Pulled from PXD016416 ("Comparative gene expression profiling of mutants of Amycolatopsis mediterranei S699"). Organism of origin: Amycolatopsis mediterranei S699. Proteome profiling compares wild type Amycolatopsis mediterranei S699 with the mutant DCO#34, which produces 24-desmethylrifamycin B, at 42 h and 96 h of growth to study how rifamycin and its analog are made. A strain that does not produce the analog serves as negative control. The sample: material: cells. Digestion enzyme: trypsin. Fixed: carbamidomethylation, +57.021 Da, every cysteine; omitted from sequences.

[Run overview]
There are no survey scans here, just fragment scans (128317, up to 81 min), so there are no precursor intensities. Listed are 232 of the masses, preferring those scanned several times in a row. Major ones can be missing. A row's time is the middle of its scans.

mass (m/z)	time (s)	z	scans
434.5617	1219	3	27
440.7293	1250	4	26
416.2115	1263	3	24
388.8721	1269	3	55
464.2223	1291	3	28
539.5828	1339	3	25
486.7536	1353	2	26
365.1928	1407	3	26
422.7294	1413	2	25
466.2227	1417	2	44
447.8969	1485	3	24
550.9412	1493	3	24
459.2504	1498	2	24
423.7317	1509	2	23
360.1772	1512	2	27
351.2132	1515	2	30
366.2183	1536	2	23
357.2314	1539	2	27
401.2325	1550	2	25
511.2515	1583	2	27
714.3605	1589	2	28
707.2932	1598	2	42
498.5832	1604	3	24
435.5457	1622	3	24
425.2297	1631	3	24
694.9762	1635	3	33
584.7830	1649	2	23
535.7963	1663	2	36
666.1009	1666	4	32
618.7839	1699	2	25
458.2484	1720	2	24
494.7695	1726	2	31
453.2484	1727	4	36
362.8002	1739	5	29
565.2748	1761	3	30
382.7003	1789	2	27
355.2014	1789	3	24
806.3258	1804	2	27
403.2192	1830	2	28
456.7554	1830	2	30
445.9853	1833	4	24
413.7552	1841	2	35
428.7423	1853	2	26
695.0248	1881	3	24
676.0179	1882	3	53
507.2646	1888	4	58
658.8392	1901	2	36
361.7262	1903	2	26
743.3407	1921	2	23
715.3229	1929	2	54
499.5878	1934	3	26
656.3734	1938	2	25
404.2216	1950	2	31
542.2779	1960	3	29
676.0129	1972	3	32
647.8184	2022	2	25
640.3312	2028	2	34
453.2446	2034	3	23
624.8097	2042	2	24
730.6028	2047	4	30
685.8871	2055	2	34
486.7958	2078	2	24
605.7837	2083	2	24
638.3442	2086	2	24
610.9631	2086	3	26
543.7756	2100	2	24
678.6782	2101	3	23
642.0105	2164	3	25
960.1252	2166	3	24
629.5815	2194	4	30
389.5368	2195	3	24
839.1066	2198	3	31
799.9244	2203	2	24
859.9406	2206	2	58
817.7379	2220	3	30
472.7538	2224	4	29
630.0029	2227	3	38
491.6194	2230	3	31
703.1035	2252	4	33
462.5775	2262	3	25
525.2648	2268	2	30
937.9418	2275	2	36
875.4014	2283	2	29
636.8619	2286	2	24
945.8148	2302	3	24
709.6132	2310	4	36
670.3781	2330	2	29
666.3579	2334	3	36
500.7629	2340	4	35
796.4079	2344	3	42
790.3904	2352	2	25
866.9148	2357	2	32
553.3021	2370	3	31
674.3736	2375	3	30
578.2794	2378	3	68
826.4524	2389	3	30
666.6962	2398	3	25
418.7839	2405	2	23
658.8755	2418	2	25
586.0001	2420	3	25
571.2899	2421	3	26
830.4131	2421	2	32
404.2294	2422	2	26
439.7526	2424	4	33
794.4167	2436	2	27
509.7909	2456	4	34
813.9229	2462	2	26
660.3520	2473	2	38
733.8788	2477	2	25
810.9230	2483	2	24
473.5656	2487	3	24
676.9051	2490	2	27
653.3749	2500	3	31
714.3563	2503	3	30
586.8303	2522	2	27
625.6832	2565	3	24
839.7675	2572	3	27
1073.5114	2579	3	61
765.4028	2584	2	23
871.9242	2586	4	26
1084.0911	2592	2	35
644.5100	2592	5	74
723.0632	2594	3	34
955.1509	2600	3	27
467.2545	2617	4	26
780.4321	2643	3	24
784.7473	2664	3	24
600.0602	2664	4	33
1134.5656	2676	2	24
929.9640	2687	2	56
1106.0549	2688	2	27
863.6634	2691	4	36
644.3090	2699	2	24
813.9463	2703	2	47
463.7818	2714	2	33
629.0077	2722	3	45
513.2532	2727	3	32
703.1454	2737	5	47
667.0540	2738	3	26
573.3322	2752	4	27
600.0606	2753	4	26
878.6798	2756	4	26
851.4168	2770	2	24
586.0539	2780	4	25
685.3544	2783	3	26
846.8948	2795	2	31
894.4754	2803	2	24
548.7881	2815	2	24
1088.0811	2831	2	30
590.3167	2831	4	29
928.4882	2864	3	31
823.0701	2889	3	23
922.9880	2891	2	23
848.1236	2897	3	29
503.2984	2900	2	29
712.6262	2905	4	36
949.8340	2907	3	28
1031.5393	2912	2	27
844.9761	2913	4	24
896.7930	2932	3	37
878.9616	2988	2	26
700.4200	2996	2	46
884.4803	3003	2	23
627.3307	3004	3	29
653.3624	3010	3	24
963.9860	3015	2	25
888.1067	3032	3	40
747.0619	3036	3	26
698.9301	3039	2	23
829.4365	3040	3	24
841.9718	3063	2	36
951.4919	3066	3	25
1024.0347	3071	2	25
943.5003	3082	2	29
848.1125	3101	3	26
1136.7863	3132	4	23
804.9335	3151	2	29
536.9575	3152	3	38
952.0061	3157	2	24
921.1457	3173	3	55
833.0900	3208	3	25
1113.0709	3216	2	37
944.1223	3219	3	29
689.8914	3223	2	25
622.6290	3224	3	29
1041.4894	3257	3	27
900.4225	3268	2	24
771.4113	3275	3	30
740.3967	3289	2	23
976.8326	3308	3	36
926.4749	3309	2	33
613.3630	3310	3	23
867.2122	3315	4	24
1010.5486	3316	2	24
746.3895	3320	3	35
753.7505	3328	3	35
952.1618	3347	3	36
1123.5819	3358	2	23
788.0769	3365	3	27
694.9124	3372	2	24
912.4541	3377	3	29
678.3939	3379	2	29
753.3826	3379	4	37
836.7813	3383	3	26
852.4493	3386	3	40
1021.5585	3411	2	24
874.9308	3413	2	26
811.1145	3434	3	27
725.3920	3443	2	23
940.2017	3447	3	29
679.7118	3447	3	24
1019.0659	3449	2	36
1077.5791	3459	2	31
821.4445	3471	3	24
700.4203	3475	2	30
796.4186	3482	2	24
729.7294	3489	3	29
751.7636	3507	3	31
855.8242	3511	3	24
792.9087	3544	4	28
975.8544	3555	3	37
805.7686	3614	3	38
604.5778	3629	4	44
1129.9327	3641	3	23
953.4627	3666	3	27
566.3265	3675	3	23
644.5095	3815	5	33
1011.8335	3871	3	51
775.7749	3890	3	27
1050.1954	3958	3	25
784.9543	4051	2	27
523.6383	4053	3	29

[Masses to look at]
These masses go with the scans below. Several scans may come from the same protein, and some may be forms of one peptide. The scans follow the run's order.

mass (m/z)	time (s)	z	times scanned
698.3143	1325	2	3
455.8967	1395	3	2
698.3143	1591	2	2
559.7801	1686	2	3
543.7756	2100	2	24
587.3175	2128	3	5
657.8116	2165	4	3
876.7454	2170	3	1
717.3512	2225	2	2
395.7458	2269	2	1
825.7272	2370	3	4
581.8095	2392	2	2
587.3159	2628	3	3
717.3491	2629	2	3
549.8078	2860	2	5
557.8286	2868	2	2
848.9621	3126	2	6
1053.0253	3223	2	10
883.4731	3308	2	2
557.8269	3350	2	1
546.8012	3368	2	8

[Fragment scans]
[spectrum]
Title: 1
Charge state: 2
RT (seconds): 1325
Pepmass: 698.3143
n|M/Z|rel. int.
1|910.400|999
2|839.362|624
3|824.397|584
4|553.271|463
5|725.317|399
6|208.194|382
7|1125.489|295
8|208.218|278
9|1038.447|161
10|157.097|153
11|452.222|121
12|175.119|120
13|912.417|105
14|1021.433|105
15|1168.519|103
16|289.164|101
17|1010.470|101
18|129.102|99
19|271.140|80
Leading candidate: VGNSQANGDTYNR 99%
Peak assignments: a2 (129.10); b2 (157.10); y1 (175.12); b3 (271.14); y2 (289.16); y3 (452.22); y4 (553.27); y6 (725.32); y7 (839.36); y8 (910.40); y9-NH3 (1021.43); y9 (1038.45); y10 (1125.49)

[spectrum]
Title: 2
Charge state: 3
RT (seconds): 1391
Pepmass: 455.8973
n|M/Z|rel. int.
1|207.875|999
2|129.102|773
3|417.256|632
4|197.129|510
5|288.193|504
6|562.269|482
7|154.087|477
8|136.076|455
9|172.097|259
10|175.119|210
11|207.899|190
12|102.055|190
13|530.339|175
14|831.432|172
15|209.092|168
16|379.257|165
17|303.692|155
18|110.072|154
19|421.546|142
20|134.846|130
Leading candidate: unidentified

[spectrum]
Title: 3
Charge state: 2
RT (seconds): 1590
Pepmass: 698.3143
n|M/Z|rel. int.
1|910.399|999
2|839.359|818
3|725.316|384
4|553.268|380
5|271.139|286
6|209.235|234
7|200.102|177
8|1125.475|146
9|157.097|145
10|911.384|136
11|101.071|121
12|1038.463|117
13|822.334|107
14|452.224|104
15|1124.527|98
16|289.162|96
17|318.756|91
Same precursor as scan 1, but 4 min later. Shared peaks include scan 1's y2, y3, y4, y6, y7, y8, y9 and y10.
Leading candidate: VGNSQANGDTYNR 99%
Peak assignments: imm(Q) (101.07); b2 (157.10); int QA (200.10); b3 (271.14); y2 (289.16); y3 (452.22); y4 (553.27); y6 (725.32); y7-NH3 (822.33); y7 (839.36); y8 (910.40); y9 (1038.46); y10 (1125.48)

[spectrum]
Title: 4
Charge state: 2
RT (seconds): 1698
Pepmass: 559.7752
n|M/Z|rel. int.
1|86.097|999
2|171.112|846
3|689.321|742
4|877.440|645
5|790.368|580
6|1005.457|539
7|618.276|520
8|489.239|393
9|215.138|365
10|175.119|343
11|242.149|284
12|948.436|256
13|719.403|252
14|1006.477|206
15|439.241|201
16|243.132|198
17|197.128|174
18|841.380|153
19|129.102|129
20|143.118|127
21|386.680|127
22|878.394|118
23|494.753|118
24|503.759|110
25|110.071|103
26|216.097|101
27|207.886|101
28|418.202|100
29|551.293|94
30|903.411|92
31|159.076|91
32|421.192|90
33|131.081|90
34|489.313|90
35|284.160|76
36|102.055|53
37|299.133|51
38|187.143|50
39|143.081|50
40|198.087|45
Leading candidate: no reliable match

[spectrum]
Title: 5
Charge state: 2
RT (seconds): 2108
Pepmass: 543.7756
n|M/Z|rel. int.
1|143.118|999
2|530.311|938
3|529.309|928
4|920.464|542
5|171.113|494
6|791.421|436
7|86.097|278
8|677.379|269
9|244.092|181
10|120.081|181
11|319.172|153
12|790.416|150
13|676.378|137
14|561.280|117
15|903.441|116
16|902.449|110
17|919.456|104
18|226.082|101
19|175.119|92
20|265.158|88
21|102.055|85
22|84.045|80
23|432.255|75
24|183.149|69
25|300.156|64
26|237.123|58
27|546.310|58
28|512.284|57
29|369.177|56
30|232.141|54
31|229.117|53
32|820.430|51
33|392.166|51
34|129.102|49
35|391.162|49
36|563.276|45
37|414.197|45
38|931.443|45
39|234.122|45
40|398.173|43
Leading candidate: SPQPMARSGR 70%
Peak assignments: imm(Q-NH3) (84.05); y1 (175.12); y2 (232.14); y3 (319.17); y5 (546.31); y8 (902.45)

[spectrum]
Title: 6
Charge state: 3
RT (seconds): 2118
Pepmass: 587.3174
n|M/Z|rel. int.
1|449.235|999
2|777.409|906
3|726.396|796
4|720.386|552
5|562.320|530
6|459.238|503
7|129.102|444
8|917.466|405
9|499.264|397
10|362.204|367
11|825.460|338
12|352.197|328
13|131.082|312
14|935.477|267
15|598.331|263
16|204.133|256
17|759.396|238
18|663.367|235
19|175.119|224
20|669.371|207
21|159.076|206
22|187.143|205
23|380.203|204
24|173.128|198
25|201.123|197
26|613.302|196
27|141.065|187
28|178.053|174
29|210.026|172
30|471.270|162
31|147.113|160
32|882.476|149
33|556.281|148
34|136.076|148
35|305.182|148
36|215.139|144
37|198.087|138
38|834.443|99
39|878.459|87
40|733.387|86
Leading candidate: ITHFVAGVGTGGTISGTGK 99%
Peak assignments: y1-H2O (129.10); int GT-CO (131.08); int GT-H2O (141.07); y1 (147.11); int GT (159.08); int IS-CO (173.13); a2 (187.14); int IS (201.12); y2 (204.13); b2 (215.14); y3 (305.18); b3 (352.20); y4 (362.20); y9-H2O 2+ (380.20); y5 (449.24); y11-H2O 2+ (459.24); a4 (471.27); b4 (499.26); y6 (562.32); b5 (598.33); y7 (663.37); b6 (669.37); y8 (720.39); b7 (726.40); y9-H2O (759.40); y9 (777.41); b8 (825.46); y10 (878.46); b9 (882.48); y11-H2O (917.47); y11 (935.48)

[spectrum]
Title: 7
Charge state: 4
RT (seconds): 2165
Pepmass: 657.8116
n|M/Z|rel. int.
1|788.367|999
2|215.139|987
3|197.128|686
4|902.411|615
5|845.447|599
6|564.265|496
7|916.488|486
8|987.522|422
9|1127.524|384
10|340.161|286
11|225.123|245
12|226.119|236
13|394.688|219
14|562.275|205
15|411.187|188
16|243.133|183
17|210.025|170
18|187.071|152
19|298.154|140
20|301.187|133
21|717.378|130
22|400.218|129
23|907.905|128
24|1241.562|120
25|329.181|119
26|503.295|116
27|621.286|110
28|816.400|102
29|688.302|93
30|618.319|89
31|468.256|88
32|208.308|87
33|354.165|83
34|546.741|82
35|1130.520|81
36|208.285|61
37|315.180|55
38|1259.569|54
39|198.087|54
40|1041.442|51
Leading candidate: EIEGAWKPNQYANPQNPESHYR 90%
Peak assignments: int EG (187.07); a2 (215.14); b2-H2O (225.12); int PQ (226.12); b2 (243.13); int WK (315.18); int PNQ (340.16); b3-H2O (354.17); y6 2+ (394.69); b4-H2O (411.19); int KPNQ (468.26); y4 (562.28); y9 2+ (564.27); y10 2+ (621.29); int PNQYAN (688.30); y6 (788.37); y7 (902.41); y15 2+ (907.91); y9 (1127.52); y10 (1241.56)
Probably co-isolated: ASGLAAGAVDAGISR, 2+, precursor 658.35. Ions: b4 (329.18); b5 (400.22); y5 (503.30); y6 (618.32); y9 (845.45); y10 (916.49); y11 (987.52)

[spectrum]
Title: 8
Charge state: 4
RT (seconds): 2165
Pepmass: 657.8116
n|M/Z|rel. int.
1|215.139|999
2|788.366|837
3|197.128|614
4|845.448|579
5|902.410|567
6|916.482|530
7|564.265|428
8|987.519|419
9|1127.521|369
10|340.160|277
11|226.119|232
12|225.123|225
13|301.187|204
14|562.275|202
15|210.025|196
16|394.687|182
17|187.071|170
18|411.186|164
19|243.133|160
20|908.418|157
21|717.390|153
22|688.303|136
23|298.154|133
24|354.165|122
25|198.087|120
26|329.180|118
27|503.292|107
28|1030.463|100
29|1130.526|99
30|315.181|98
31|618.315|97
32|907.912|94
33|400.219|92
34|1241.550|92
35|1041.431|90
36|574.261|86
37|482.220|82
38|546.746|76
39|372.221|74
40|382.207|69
The same precursor as scan 7 and at about the same time. The peaks in common include that scan's b2, y4, y6, y6 2+, y7, y9, y9 2+ and y15 2+.
Leading candidate: EIEGAWKPNQYANPQNPESHYR 90%
Peak assignments: int EG (187.07); a2 (215.14); b2-H2O (225.12); int PQ (226.12); b2 (243.13); int WK (315.18); int PNQ (340.16); b3-H2O (354.17); y6 2+ (394.69); b4-H2O (411.19); b5-H2O (482.22); y4 (562.28); y9 2+ (564.27); int PNQYA (574.26); int PNQYAN (688.30); y6 (788.37); y7 (902.41); y15 2+ (907.91); y15 2+ isotope (908.42); y8 (1030.46); y9 (1127.52)
Probably co-isolated: ASGLAAGAVDAGISR, 2+, precursor 658.35. Ions: b4 (329.18); b5 (400.22); y5 (503.29); y6 (618.32); y7 (717.39); y9 (845.45); y10 (916.48); y11 (987.52)

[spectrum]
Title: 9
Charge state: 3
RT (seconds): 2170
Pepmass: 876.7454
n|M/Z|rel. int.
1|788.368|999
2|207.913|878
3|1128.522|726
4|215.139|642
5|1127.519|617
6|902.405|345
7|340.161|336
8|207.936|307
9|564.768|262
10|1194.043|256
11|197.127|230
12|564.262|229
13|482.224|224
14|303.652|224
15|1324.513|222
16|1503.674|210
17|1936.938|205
The same neutral mass as scan 7, in a different charge state and at about the same time. Recurring here: scan 7's y6, y7, y9 and y9 2+.
Leading candidate: EIEGAWKPNQYANPQNPESHYR 60%
Peak assignments: a2 (215.14); int PNQ (340.16); b5-H2O (482.22); y9 2+ (564.26); y9 2+ isotope (564.77); y6 (788.37); y7 (902.41); y9 (1127.52); y9 isotope (1128.52)

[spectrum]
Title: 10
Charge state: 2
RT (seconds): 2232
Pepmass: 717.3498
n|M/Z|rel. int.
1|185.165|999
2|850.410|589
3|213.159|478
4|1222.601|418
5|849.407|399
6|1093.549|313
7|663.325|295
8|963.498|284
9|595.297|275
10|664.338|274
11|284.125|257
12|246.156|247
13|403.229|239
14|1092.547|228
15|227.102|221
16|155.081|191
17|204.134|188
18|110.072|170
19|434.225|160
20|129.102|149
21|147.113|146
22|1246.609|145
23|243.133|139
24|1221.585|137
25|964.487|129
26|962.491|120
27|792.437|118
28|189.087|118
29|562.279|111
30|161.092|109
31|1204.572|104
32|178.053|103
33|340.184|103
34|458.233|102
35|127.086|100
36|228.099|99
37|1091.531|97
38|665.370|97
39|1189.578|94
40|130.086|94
Leading candidate: STGPELWTQTEGK 99%
Peak assignments: y1-H2O (129.10); y1-NH3 (130.09); y1 (147.11); a2 (161.09); b2 (189.09); y2 (204.13); b3-H2O (228.10); int GPE (284.13); int PEL (340.18); y4 (434.23); y5 (562.28); y6 (663.33); y7 (849.41); y8 (962.49); y9 (1091.53)

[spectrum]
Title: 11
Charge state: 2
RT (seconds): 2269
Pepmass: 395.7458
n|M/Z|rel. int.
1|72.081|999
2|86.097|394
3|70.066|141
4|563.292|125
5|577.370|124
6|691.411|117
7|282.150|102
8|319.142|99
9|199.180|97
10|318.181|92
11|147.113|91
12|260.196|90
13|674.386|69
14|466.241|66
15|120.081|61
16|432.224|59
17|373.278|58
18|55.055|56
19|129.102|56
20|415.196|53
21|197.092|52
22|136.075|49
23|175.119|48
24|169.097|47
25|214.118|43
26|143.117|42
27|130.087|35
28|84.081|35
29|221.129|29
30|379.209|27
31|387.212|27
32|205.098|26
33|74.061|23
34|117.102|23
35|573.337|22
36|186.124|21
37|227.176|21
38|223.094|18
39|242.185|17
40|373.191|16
Leading candidate: VNGFLLK 99%
Peak assignments: imm(V) (72.08); imm(K-NH3) (84.08); imm(L/I) (86.10); imm(F) (120.08); y1-H2O (129.10); y1-NH3 (130.09); y1 (147.11); a2 (186.12); b2-NH3 (197.09); int LL-CO (199.18); int GF (205.10); b2 (214.12); int LL (227.18); y2-H2O (242.19); y2 (260.20); int GFL (318.18); int NGF (319.14); y3 (373.28); int NGFL (432.22); y5 (577.37); y6-NH3 (674.39); y6 (691.41)

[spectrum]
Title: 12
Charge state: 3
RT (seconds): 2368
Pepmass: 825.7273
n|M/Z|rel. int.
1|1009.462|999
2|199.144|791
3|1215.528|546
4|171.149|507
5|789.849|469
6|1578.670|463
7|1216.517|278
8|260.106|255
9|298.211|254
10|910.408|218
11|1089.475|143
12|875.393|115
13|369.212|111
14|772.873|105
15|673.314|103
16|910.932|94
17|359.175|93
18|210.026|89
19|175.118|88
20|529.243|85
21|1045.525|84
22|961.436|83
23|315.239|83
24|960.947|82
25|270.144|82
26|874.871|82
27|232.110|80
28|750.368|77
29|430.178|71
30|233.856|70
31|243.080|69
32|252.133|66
Leading candidate: VVVCPTAVAPEHPDSYYNVSDR 90%
Peak assignments: a2 (171.15); y1 (175.12); b2 (199.14); int VC-CO (232.11); int PTA-H2O (252.13); int VC (260.11); int PTA (270.14); b3 (298.21); int VVC (359.18); int PTAV (369.21); y13 2+ (789.85); y16 2+ (910.41); y17 2+ (960.95); y18 2+ (1009.46); y19 2+ (1089.48); y10 (1215.53); y13 (1578.67)

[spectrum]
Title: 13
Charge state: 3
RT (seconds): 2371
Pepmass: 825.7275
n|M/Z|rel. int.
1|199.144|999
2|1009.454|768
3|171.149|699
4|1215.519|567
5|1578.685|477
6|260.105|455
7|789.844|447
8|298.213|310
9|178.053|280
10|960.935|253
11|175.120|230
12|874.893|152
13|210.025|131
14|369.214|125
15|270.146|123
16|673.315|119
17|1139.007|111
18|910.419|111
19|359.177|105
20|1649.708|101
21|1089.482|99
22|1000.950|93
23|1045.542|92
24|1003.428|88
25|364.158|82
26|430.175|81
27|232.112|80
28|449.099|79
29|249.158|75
The same precursor as scan 12 and at about the same time. Shared peaks include scan 12's y1, y10, y13, y13 2+, y16 2+, y17 2+, y18 2+ and y19 2+.
Leading candidate: VVVCPTAVAPEHPDSYYNVSDR 99%
Peak assignments: a2 (171.15); y1 (175.12); b2 (199.14); int VC-CO (232.11); int VC (260.11); int PTA (270.15); b3 (298.21); int PEH (364.16); int PTAV (369.21); int CPTA (430.18); y13 2+ (789.84); y15 2+ (874.89); y16 2+ (910.42); y17 2+ (960.94); y18-NH3 2+ (1000.95); y8 (1003.43); y18 2+ (1009.45); y19 2+ (1089.48); y20 2+ (1139.01); y10 (1215.52); y13 (1578.69); y14 (1649.71)

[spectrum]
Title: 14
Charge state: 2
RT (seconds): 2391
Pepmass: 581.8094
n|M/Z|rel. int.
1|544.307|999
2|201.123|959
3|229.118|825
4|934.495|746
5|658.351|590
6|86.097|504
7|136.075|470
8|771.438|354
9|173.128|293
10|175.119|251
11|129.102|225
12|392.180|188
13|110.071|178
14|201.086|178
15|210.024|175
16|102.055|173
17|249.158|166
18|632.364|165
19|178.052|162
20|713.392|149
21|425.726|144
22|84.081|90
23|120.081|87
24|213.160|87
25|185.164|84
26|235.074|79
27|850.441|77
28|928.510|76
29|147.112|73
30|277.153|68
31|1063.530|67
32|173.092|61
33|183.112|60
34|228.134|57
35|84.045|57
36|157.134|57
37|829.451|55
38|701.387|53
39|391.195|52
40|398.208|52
Leading candidate: VEYLNPGGSVK 99%
Peak assignments: imm(E-H2O) (84.05); imm(K-NH3) (84.08); imm(L/I) (86.10); imm(E) (102.06); y1-H2O (129.10); imm(Y) (136.08); y1 (147.11); a2 (201.12); int LN (228.13); b2 (229.12); int YL-CO (249.16); int YL (277.15); int YLN (391.20); b3 (392.18); y6 (544.31); y7 (658.35); y8 (771.44); y9 (934.50); y10 (1063.53)

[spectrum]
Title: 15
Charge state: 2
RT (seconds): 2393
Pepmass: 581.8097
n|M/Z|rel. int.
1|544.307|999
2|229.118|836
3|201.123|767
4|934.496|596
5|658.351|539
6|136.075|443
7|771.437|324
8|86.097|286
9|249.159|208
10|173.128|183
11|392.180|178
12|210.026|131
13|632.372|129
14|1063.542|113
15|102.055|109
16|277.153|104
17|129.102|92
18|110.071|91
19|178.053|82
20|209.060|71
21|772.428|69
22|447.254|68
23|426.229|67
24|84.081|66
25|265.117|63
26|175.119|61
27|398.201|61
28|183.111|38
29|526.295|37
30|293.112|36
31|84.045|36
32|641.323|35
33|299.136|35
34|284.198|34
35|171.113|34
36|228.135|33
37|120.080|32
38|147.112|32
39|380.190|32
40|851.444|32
The same precursor as scan 14 and at about the same time. The peaks in common include that scan's b2, b3, y1, y6, y7, y8, y9 and y10.
Leading candidate: VEYLNPGGSVK 99%
Peak assignments: imm(E-H2O) (84.05); imm(K-NH3) (84.08); imm(L/I) (86.10); imm(E) (102.06); y1-H2O (129.10); imm(Y) (136.08); y1 (147.11); a2 (201.12); int LN (228.14); b2 (229.12); int YL-CO (249.16); int EY-CO (265.12); int YL (277.15); int EY (293.11); int PGGS (299.14); b3 (392.18); int PGGSV (398.20); y5 (447.25); y6-H2O (526.30); y6 (544.31); y7-NH3 (641.32); y7 (658.35); y8 (771.44); y9 (934.50); y10 (1063.54)

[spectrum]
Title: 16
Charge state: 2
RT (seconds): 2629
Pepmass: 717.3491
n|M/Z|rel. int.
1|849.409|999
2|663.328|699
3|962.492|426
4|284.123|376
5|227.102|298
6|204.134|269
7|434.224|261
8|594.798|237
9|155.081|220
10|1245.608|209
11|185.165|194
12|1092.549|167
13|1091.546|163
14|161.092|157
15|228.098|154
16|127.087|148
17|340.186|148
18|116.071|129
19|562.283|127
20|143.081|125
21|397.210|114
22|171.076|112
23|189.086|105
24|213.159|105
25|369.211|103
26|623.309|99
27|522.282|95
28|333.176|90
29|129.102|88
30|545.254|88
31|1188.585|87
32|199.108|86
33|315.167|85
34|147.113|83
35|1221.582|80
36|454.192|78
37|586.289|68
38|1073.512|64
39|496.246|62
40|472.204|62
The same precursor as scan 10, but 7 min later. Recurring here: that scan's b2, y1, y2, y4, y5, y6, y7 and y8.
Leading candidate: STGPELWTQTEGK 99%
Peak assignments: int GP-CO (127.09); y1-H2O (129.10); y1 (147.11); int GP (155.08); a2 (161.09); b2-H2O (171.08); b2 (189.09); int PE-CO (199.11); y2 (204.13); int PE (227.10); b3-H2O (228.10); int GPE (284.12); y3-H2O (315.17); y3 (333.18); int PEL (340.19); int GPEL (397.21); y4 (434.22); b5-H2O (454.19); b5 (472.20); y5-NH3 (545.25); y5 (562.28); y10-NH3 2+ (586.29); y10 2+ (594.80); y11 2+ (623.31); y6 (663.33); y7 (849.41); y8 (962.49); y10 (1188.59); y11 (1245.61)

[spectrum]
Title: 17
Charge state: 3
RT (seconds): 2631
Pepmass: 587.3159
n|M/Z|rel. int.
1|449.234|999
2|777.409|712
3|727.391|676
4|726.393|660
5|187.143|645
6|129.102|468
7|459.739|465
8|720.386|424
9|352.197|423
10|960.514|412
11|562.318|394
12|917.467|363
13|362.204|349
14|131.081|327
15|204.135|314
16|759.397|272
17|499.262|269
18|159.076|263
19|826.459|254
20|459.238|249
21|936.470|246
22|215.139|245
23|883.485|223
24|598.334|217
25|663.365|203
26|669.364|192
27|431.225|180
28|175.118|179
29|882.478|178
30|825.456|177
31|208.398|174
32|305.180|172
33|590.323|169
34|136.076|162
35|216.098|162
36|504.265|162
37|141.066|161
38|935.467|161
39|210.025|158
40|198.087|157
Same precursor as scan 6, but 9 min later. Shared peaks include scan 6's y3, y4, y5, y6, y7, y8, y9 and y11.
Leading candidate: ITHFVAGVGTGGTISGTGK 99%
Peak assignments: y1-H2O (129.10); int GT-CO (131.08); int GT-H2O (141.07); int GT (159.08); a2 (187.14); int GTG-H2O (198.09); y2 (204.14); b2 (215.14); int GTG (216.10); y3 (305.18); b3 (352.20); y4 (362.20); y5-H2O (431.23); y5 (449.23); y11-H2O 2+ (459.24); b4 (499.26); y6 (562.32); b5 (598.33); y7 (663.37); b6 (669.36); y8 (720.39); b7 (726.39); y9-H2O (759.40); y9 (777.41); b8 (825.46); b9 (882.48); y11-H2O (917.47); y11 (935.47)

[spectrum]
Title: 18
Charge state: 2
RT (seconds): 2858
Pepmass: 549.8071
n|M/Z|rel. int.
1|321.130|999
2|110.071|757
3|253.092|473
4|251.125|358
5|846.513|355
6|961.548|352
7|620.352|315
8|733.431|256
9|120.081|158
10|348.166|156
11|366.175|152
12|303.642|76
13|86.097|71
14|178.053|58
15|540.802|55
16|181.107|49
Leading candidate: HDLLGFLAGR 90%
Peak assignments: imm(L/I) (86.10); imm(H) (110.07); imm(F) (120.08); b2 (253.09); b3-H2O (348.17); b3 (366.18); prec-H2O 2+ (540.80); y6 (620.35); y7 (733.43); y8 (846.51); y9 (961.55)

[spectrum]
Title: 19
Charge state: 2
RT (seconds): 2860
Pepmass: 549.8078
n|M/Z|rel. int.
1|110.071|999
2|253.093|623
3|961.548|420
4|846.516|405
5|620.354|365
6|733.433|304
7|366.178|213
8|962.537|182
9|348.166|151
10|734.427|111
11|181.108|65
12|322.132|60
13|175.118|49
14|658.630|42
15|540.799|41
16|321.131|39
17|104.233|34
Same precursor as scan 18 and at about the same time. Recurring here: scan 18's b2, b3, y6, y7, y8 and y9.
Leading candidate: HDLLGFLAGR 99%
Peak assignments: imm(H) (110.07); y1 (175.12); b2 (253.09); b3-H2O (348.17); b3 (366.18); prec-H2O 2+ (540.80); y6 (620.35); y7 (733.43); y8 (846.52); y9 (961.55)

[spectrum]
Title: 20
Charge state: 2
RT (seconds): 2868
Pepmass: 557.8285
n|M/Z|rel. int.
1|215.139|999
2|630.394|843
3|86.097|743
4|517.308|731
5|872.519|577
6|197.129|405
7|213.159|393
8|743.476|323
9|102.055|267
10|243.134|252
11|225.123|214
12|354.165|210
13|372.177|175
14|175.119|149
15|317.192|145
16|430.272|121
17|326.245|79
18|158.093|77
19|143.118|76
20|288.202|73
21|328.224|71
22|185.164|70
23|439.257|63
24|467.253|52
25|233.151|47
Leading candidate: EIEILSLAAR 99%
Peak assignments: imm(L/I) (86.10); a1 (102.06); y1-NH3 (158.09); y1 (175.12); a2 (215.14); b2-H2O (225.12); b2 (243.13); y3 (317.19); b3-H2O (354.17); b3 (372.18); y4 (430.27); b4-H2O (467.25); y5 (517.31); y6 (630.39); y7 (743.48); y8 (872.52)

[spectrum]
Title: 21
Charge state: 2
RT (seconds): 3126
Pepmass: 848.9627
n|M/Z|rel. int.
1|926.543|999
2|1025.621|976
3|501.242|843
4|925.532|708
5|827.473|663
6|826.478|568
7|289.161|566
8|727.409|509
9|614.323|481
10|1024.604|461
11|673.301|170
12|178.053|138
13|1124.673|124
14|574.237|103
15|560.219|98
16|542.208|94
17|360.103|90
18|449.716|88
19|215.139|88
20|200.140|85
Leading candidate: LTEDDVVVVLLPDGGR 99%
Peak assignments: b2 (215.14); y3 (289.16); int EDD (360.10); y5 (501.24); b5 (574.24); y6 (614.32); b6 (673.30); y7 (727.41); y8 (826.48); y9 (925.53); y10 (1024.60)

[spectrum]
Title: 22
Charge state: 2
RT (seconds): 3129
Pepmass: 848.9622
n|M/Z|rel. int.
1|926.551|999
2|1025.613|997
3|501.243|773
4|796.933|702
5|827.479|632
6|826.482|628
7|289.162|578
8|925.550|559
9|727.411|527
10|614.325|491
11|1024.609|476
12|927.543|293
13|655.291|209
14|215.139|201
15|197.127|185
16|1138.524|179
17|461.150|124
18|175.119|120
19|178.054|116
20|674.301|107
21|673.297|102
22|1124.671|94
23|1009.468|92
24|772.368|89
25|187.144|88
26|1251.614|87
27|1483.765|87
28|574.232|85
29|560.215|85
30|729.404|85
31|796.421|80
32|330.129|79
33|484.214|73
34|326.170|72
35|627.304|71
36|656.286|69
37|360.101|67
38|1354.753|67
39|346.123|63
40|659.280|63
Same precursor as scan 21 and at about the same time. Recurring here: scan 21's b6, y3, y5, y6, y7, y8, y9 and y10.
Leading candidate: LTEDDVVVVLLPDGGR 99%
Peak assignments: y1 (175.12); a2 (187.14); b2-H2O (197.13); b2 (215.14); y3 (289.16); b3-H2O (326.17); int DDV (330.13); int TED (346.12); int EDD (360.10); int TEDD (461.15); y5-NH3 (484.21); y5 (501.24); b5 (574.23); y6 (614.33); b6-H2O (655.29); b6 (673.30); y7 (727.41); b7 (772.37); y8 (826.48); y8 isotope (827.48); y9 (925.55); y10 (1024.61)

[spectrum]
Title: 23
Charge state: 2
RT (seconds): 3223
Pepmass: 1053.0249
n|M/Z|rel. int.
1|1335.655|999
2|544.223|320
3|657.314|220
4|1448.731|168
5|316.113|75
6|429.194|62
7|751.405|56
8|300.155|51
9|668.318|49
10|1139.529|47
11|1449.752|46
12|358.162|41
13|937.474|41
Leading candidate: DIADEIIPVSDADSFQITR 90%
Peak assignments: b3 (300.16); int ADE (316.11); int DEI (358.16); int IADE (429.19); b5 (544.22); b6 (657.31); y12 2+ (668.32); y6 (751.41); y8 (937.47); y10 (1139.53); y12 (1335.66); y13 (1448.73)

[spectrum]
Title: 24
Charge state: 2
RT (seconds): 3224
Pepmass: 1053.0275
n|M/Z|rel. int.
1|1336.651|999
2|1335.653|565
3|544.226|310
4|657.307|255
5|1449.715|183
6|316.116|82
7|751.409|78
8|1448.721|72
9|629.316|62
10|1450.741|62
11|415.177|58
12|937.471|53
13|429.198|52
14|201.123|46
Same precursor as scan 23 and at about the same time. Recurring here: scan 23's b5, b6, y6, y8, y12 and y13.
Leading candidate: DIADEIIPVSDADSFQITR 90%
Peak assignments: a2 (201.12); int ADE (316.12); b4 (415.18); int IADE (429.20); b5 (544.23); a6 (629.32); b6 (657.31); y6 (751.41); y8 (937.47); y12 (1335.65); y13 (1448.72)

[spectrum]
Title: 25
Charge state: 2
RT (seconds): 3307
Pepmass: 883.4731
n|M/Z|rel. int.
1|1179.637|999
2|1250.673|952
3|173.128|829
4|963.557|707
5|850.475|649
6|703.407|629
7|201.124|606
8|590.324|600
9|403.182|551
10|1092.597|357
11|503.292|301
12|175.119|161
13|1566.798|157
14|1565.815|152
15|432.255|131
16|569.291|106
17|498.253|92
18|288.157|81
Leading candidate: TVSDIASELFLSAGTVR 99%
Peak assignments: a2 (173.13); y1 (175.12); b2 (201.12); b3 (288.16); b4 (403.18); y4 (432.26); b5-H2O (498.25); y5 (503.29); b6-H2O (569.29); y6 (590.32); y7 (703.41); y8 (850.48); y9 (963.56); y10 (1092.60); y11 (1179.64); y12 (1250.67); y15 (1565.82)

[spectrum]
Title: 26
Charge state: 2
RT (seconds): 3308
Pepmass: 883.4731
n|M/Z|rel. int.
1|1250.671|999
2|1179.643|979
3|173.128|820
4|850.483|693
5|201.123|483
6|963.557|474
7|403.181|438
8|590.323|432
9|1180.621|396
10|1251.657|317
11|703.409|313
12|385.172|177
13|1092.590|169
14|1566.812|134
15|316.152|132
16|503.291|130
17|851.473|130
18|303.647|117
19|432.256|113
Same precursor as scan 25 and at about the same time. The peaks in common include that scan's y5, y6, y7, y8, y9, y10, y11 and y12.
Leading candidate: TVSDIASELFLSAGTVR 99%
Peak assignments: a2 (173.13); b2 (201.12); int SDI (316.15); b4-H2O (385.17); b4 (403.18); y4 (432.26); y5 (503.29); y6 (590.32); y7 (703.41); y8 (850.48); y9 (963.56); y10 (1092.59); y11 (1179.64); y12 (1250.67)

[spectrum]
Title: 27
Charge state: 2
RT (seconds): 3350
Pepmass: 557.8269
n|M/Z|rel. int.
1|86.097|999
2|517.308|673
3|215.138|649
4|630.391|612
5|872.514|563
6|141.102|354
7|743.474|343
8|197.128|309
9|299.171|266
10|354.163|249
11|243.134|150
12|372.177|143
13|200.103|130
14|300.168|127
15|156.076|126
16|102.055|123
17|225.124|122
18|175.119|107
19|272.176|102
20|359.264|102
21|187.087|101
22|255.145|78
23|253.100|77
Same precursor as scan 20, but 8 min later. Recurring here: that scan's b2, b3, y1, y5, y6, y7 and y8.
Leading candidate: EIEILSLAAR 99%
Peak assignments: imm(L/I) (86.10); a1 (102.06); y1 (175.12); a2 (215.14); b2-H2O (225.12); b2 (243.13); y3-NH3 (300.17); b3-H2O (354.16); b3 (372.18); y5 (517.31); y6 (630.39); y7 (743.47); y8 (872.51)

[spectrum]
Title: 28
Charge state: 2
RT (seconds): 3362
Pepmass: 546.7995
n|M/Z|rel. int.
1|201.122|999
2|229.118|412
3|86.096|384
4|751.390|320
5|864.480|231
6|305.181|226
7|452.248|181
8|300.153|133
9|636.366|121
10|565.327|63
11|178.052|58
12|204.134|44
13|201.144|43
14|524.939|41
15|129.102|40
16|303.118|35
Leading candidate: DLLDALFTGK 99%
Peak assignments: imm(L/I) (86.10); y1-H2O (129.10); a2 (201.12); y2 (204.13); b2 (229.12); int LDA (300.15); y3 (305.18); y4 (452.25); y5 (565.33); y6 (636.37); y7 (751.39); y8 (864.48)

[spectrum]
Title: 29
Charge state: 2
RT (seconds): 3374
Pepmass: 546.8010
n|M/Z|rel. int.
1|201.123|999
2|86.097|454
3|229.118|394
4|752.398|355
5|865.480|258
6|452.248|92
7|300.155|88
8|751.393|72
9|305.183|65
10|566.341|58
The same precursor as scan 28 and at about the same time. Shared peaks include scan 28's b2, y3, y4 and y7.
Leading candidate: DLLDALFTGK 90%
Peak assignments: imm(L/I) (86.10); a2 (201.12); b2 (229.12); int LDA (300.16); y3 (305.18); y4 (452.25); y7 (751.39)

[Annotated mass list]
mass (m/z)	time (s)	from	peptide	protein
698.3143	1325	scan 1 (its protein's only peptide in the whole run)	VGNSQANGDTYNR	PA14 domain-containing protein (A0A9R0NTV0) (rests on one peptide)
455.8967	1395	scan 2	no label	-
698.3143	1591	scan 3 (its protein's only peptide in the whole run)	VGNSQANGDTYNR	PA14 domain-containing protein (A0A9R0NTV0) (rests on one peptide)
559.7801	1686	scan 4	no label	-
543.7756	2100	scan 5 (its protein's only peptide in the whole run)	SPQPMARSGR (uncertain)	Amino acid adenylation domain-containing protein (A0A9R0U8I3), if the peptide is right (rests on one peptide)
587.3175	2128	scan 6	ITHFVAGVGTGGTISGTGK	Cystathionine beta-synthase (A0A9R0P5N4)
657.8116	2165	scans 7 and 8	EIEGAWKPNQYANPQNPESHYR	Cystathionine beta-synthase (A0A9R0P5N4)
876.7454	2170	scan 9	EIEGAWKPNQYANPQNPESHYR (uncertain)	Cystathionine beta-synthase (A0A9R0P5N4), if the peptide is right
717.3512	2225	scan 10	STGPELWTQTEGK	Cystathionine beta-synthase (A0A9R0P5N4)
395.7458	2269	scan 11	VNGFLLK	Two-component system response regulator (A0A9R0UC44)
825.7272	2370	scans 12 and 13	VVVCPTAVAPEHPDSYYNVSDR	Cystathionine beta-synthase (A0A9R0P5N4)
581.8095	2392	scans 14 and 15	VEYLNPGGSVK	Cystathionine beta-synthase (A0A9R0P5N4)
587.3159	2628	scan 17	ITHFVAGVGTGGTISGTGK	Cystathionine beta-synthase (A0A9R0P5N4)
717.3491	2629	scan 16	STGPELWTQTEGK	Cystathionine beta-synthase (A0A9R0P5N4)
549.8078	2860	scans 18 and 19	HDLLGFLAGR	Cystathionine beta-synthase (A0A9R0P5N4)
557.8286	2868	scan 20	EIEILSLAAR	Two-component system response regulator (A0A9R0UC44)
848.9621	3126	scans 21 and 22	LTEDDVVVVLLPDGGR	Cystathionine beta-synthase (A0A9R0P5N4)
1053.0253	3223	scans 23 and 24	DIADEIIPVSDADSFQITR	Cystathionine beta-synthase (A0A9R0P5N4)
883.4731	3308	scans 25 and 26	TVSDIASELFLSAGTVR	Two-component system response regulator (A0A9R0UC44)
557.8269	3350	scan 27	EIEILSLAAR	Two-component system response regulator (A0A9R0UC44)
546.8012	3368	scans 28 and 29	DLLDALFTGK	Cystathionine beta-synthase (A0A9R0P5N4)

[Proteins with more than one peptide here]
- Scans 6, 7, 8, 10, 12, 13, 14, 15, 16, 17, 18, 19, 21, 22, 23, 24, 28 and 29: 9 peptides of Cystathionine beta-synthase (RAM_41650, A0A9R0P5N4). These scans cover residues 34-44, 113-134, 138-191, 238-256, 284-299, 386-395 and 447-456 of its 456 residues. Scan 9 may belong here too.
- Scans 11, 20, 25, 26 and 27: 3 peptides of Two-component system response regulator (RAM_35330, A0A9R0UC44). These scans cover residues 98-104, 145-154 and 157-173 of its 201 residues.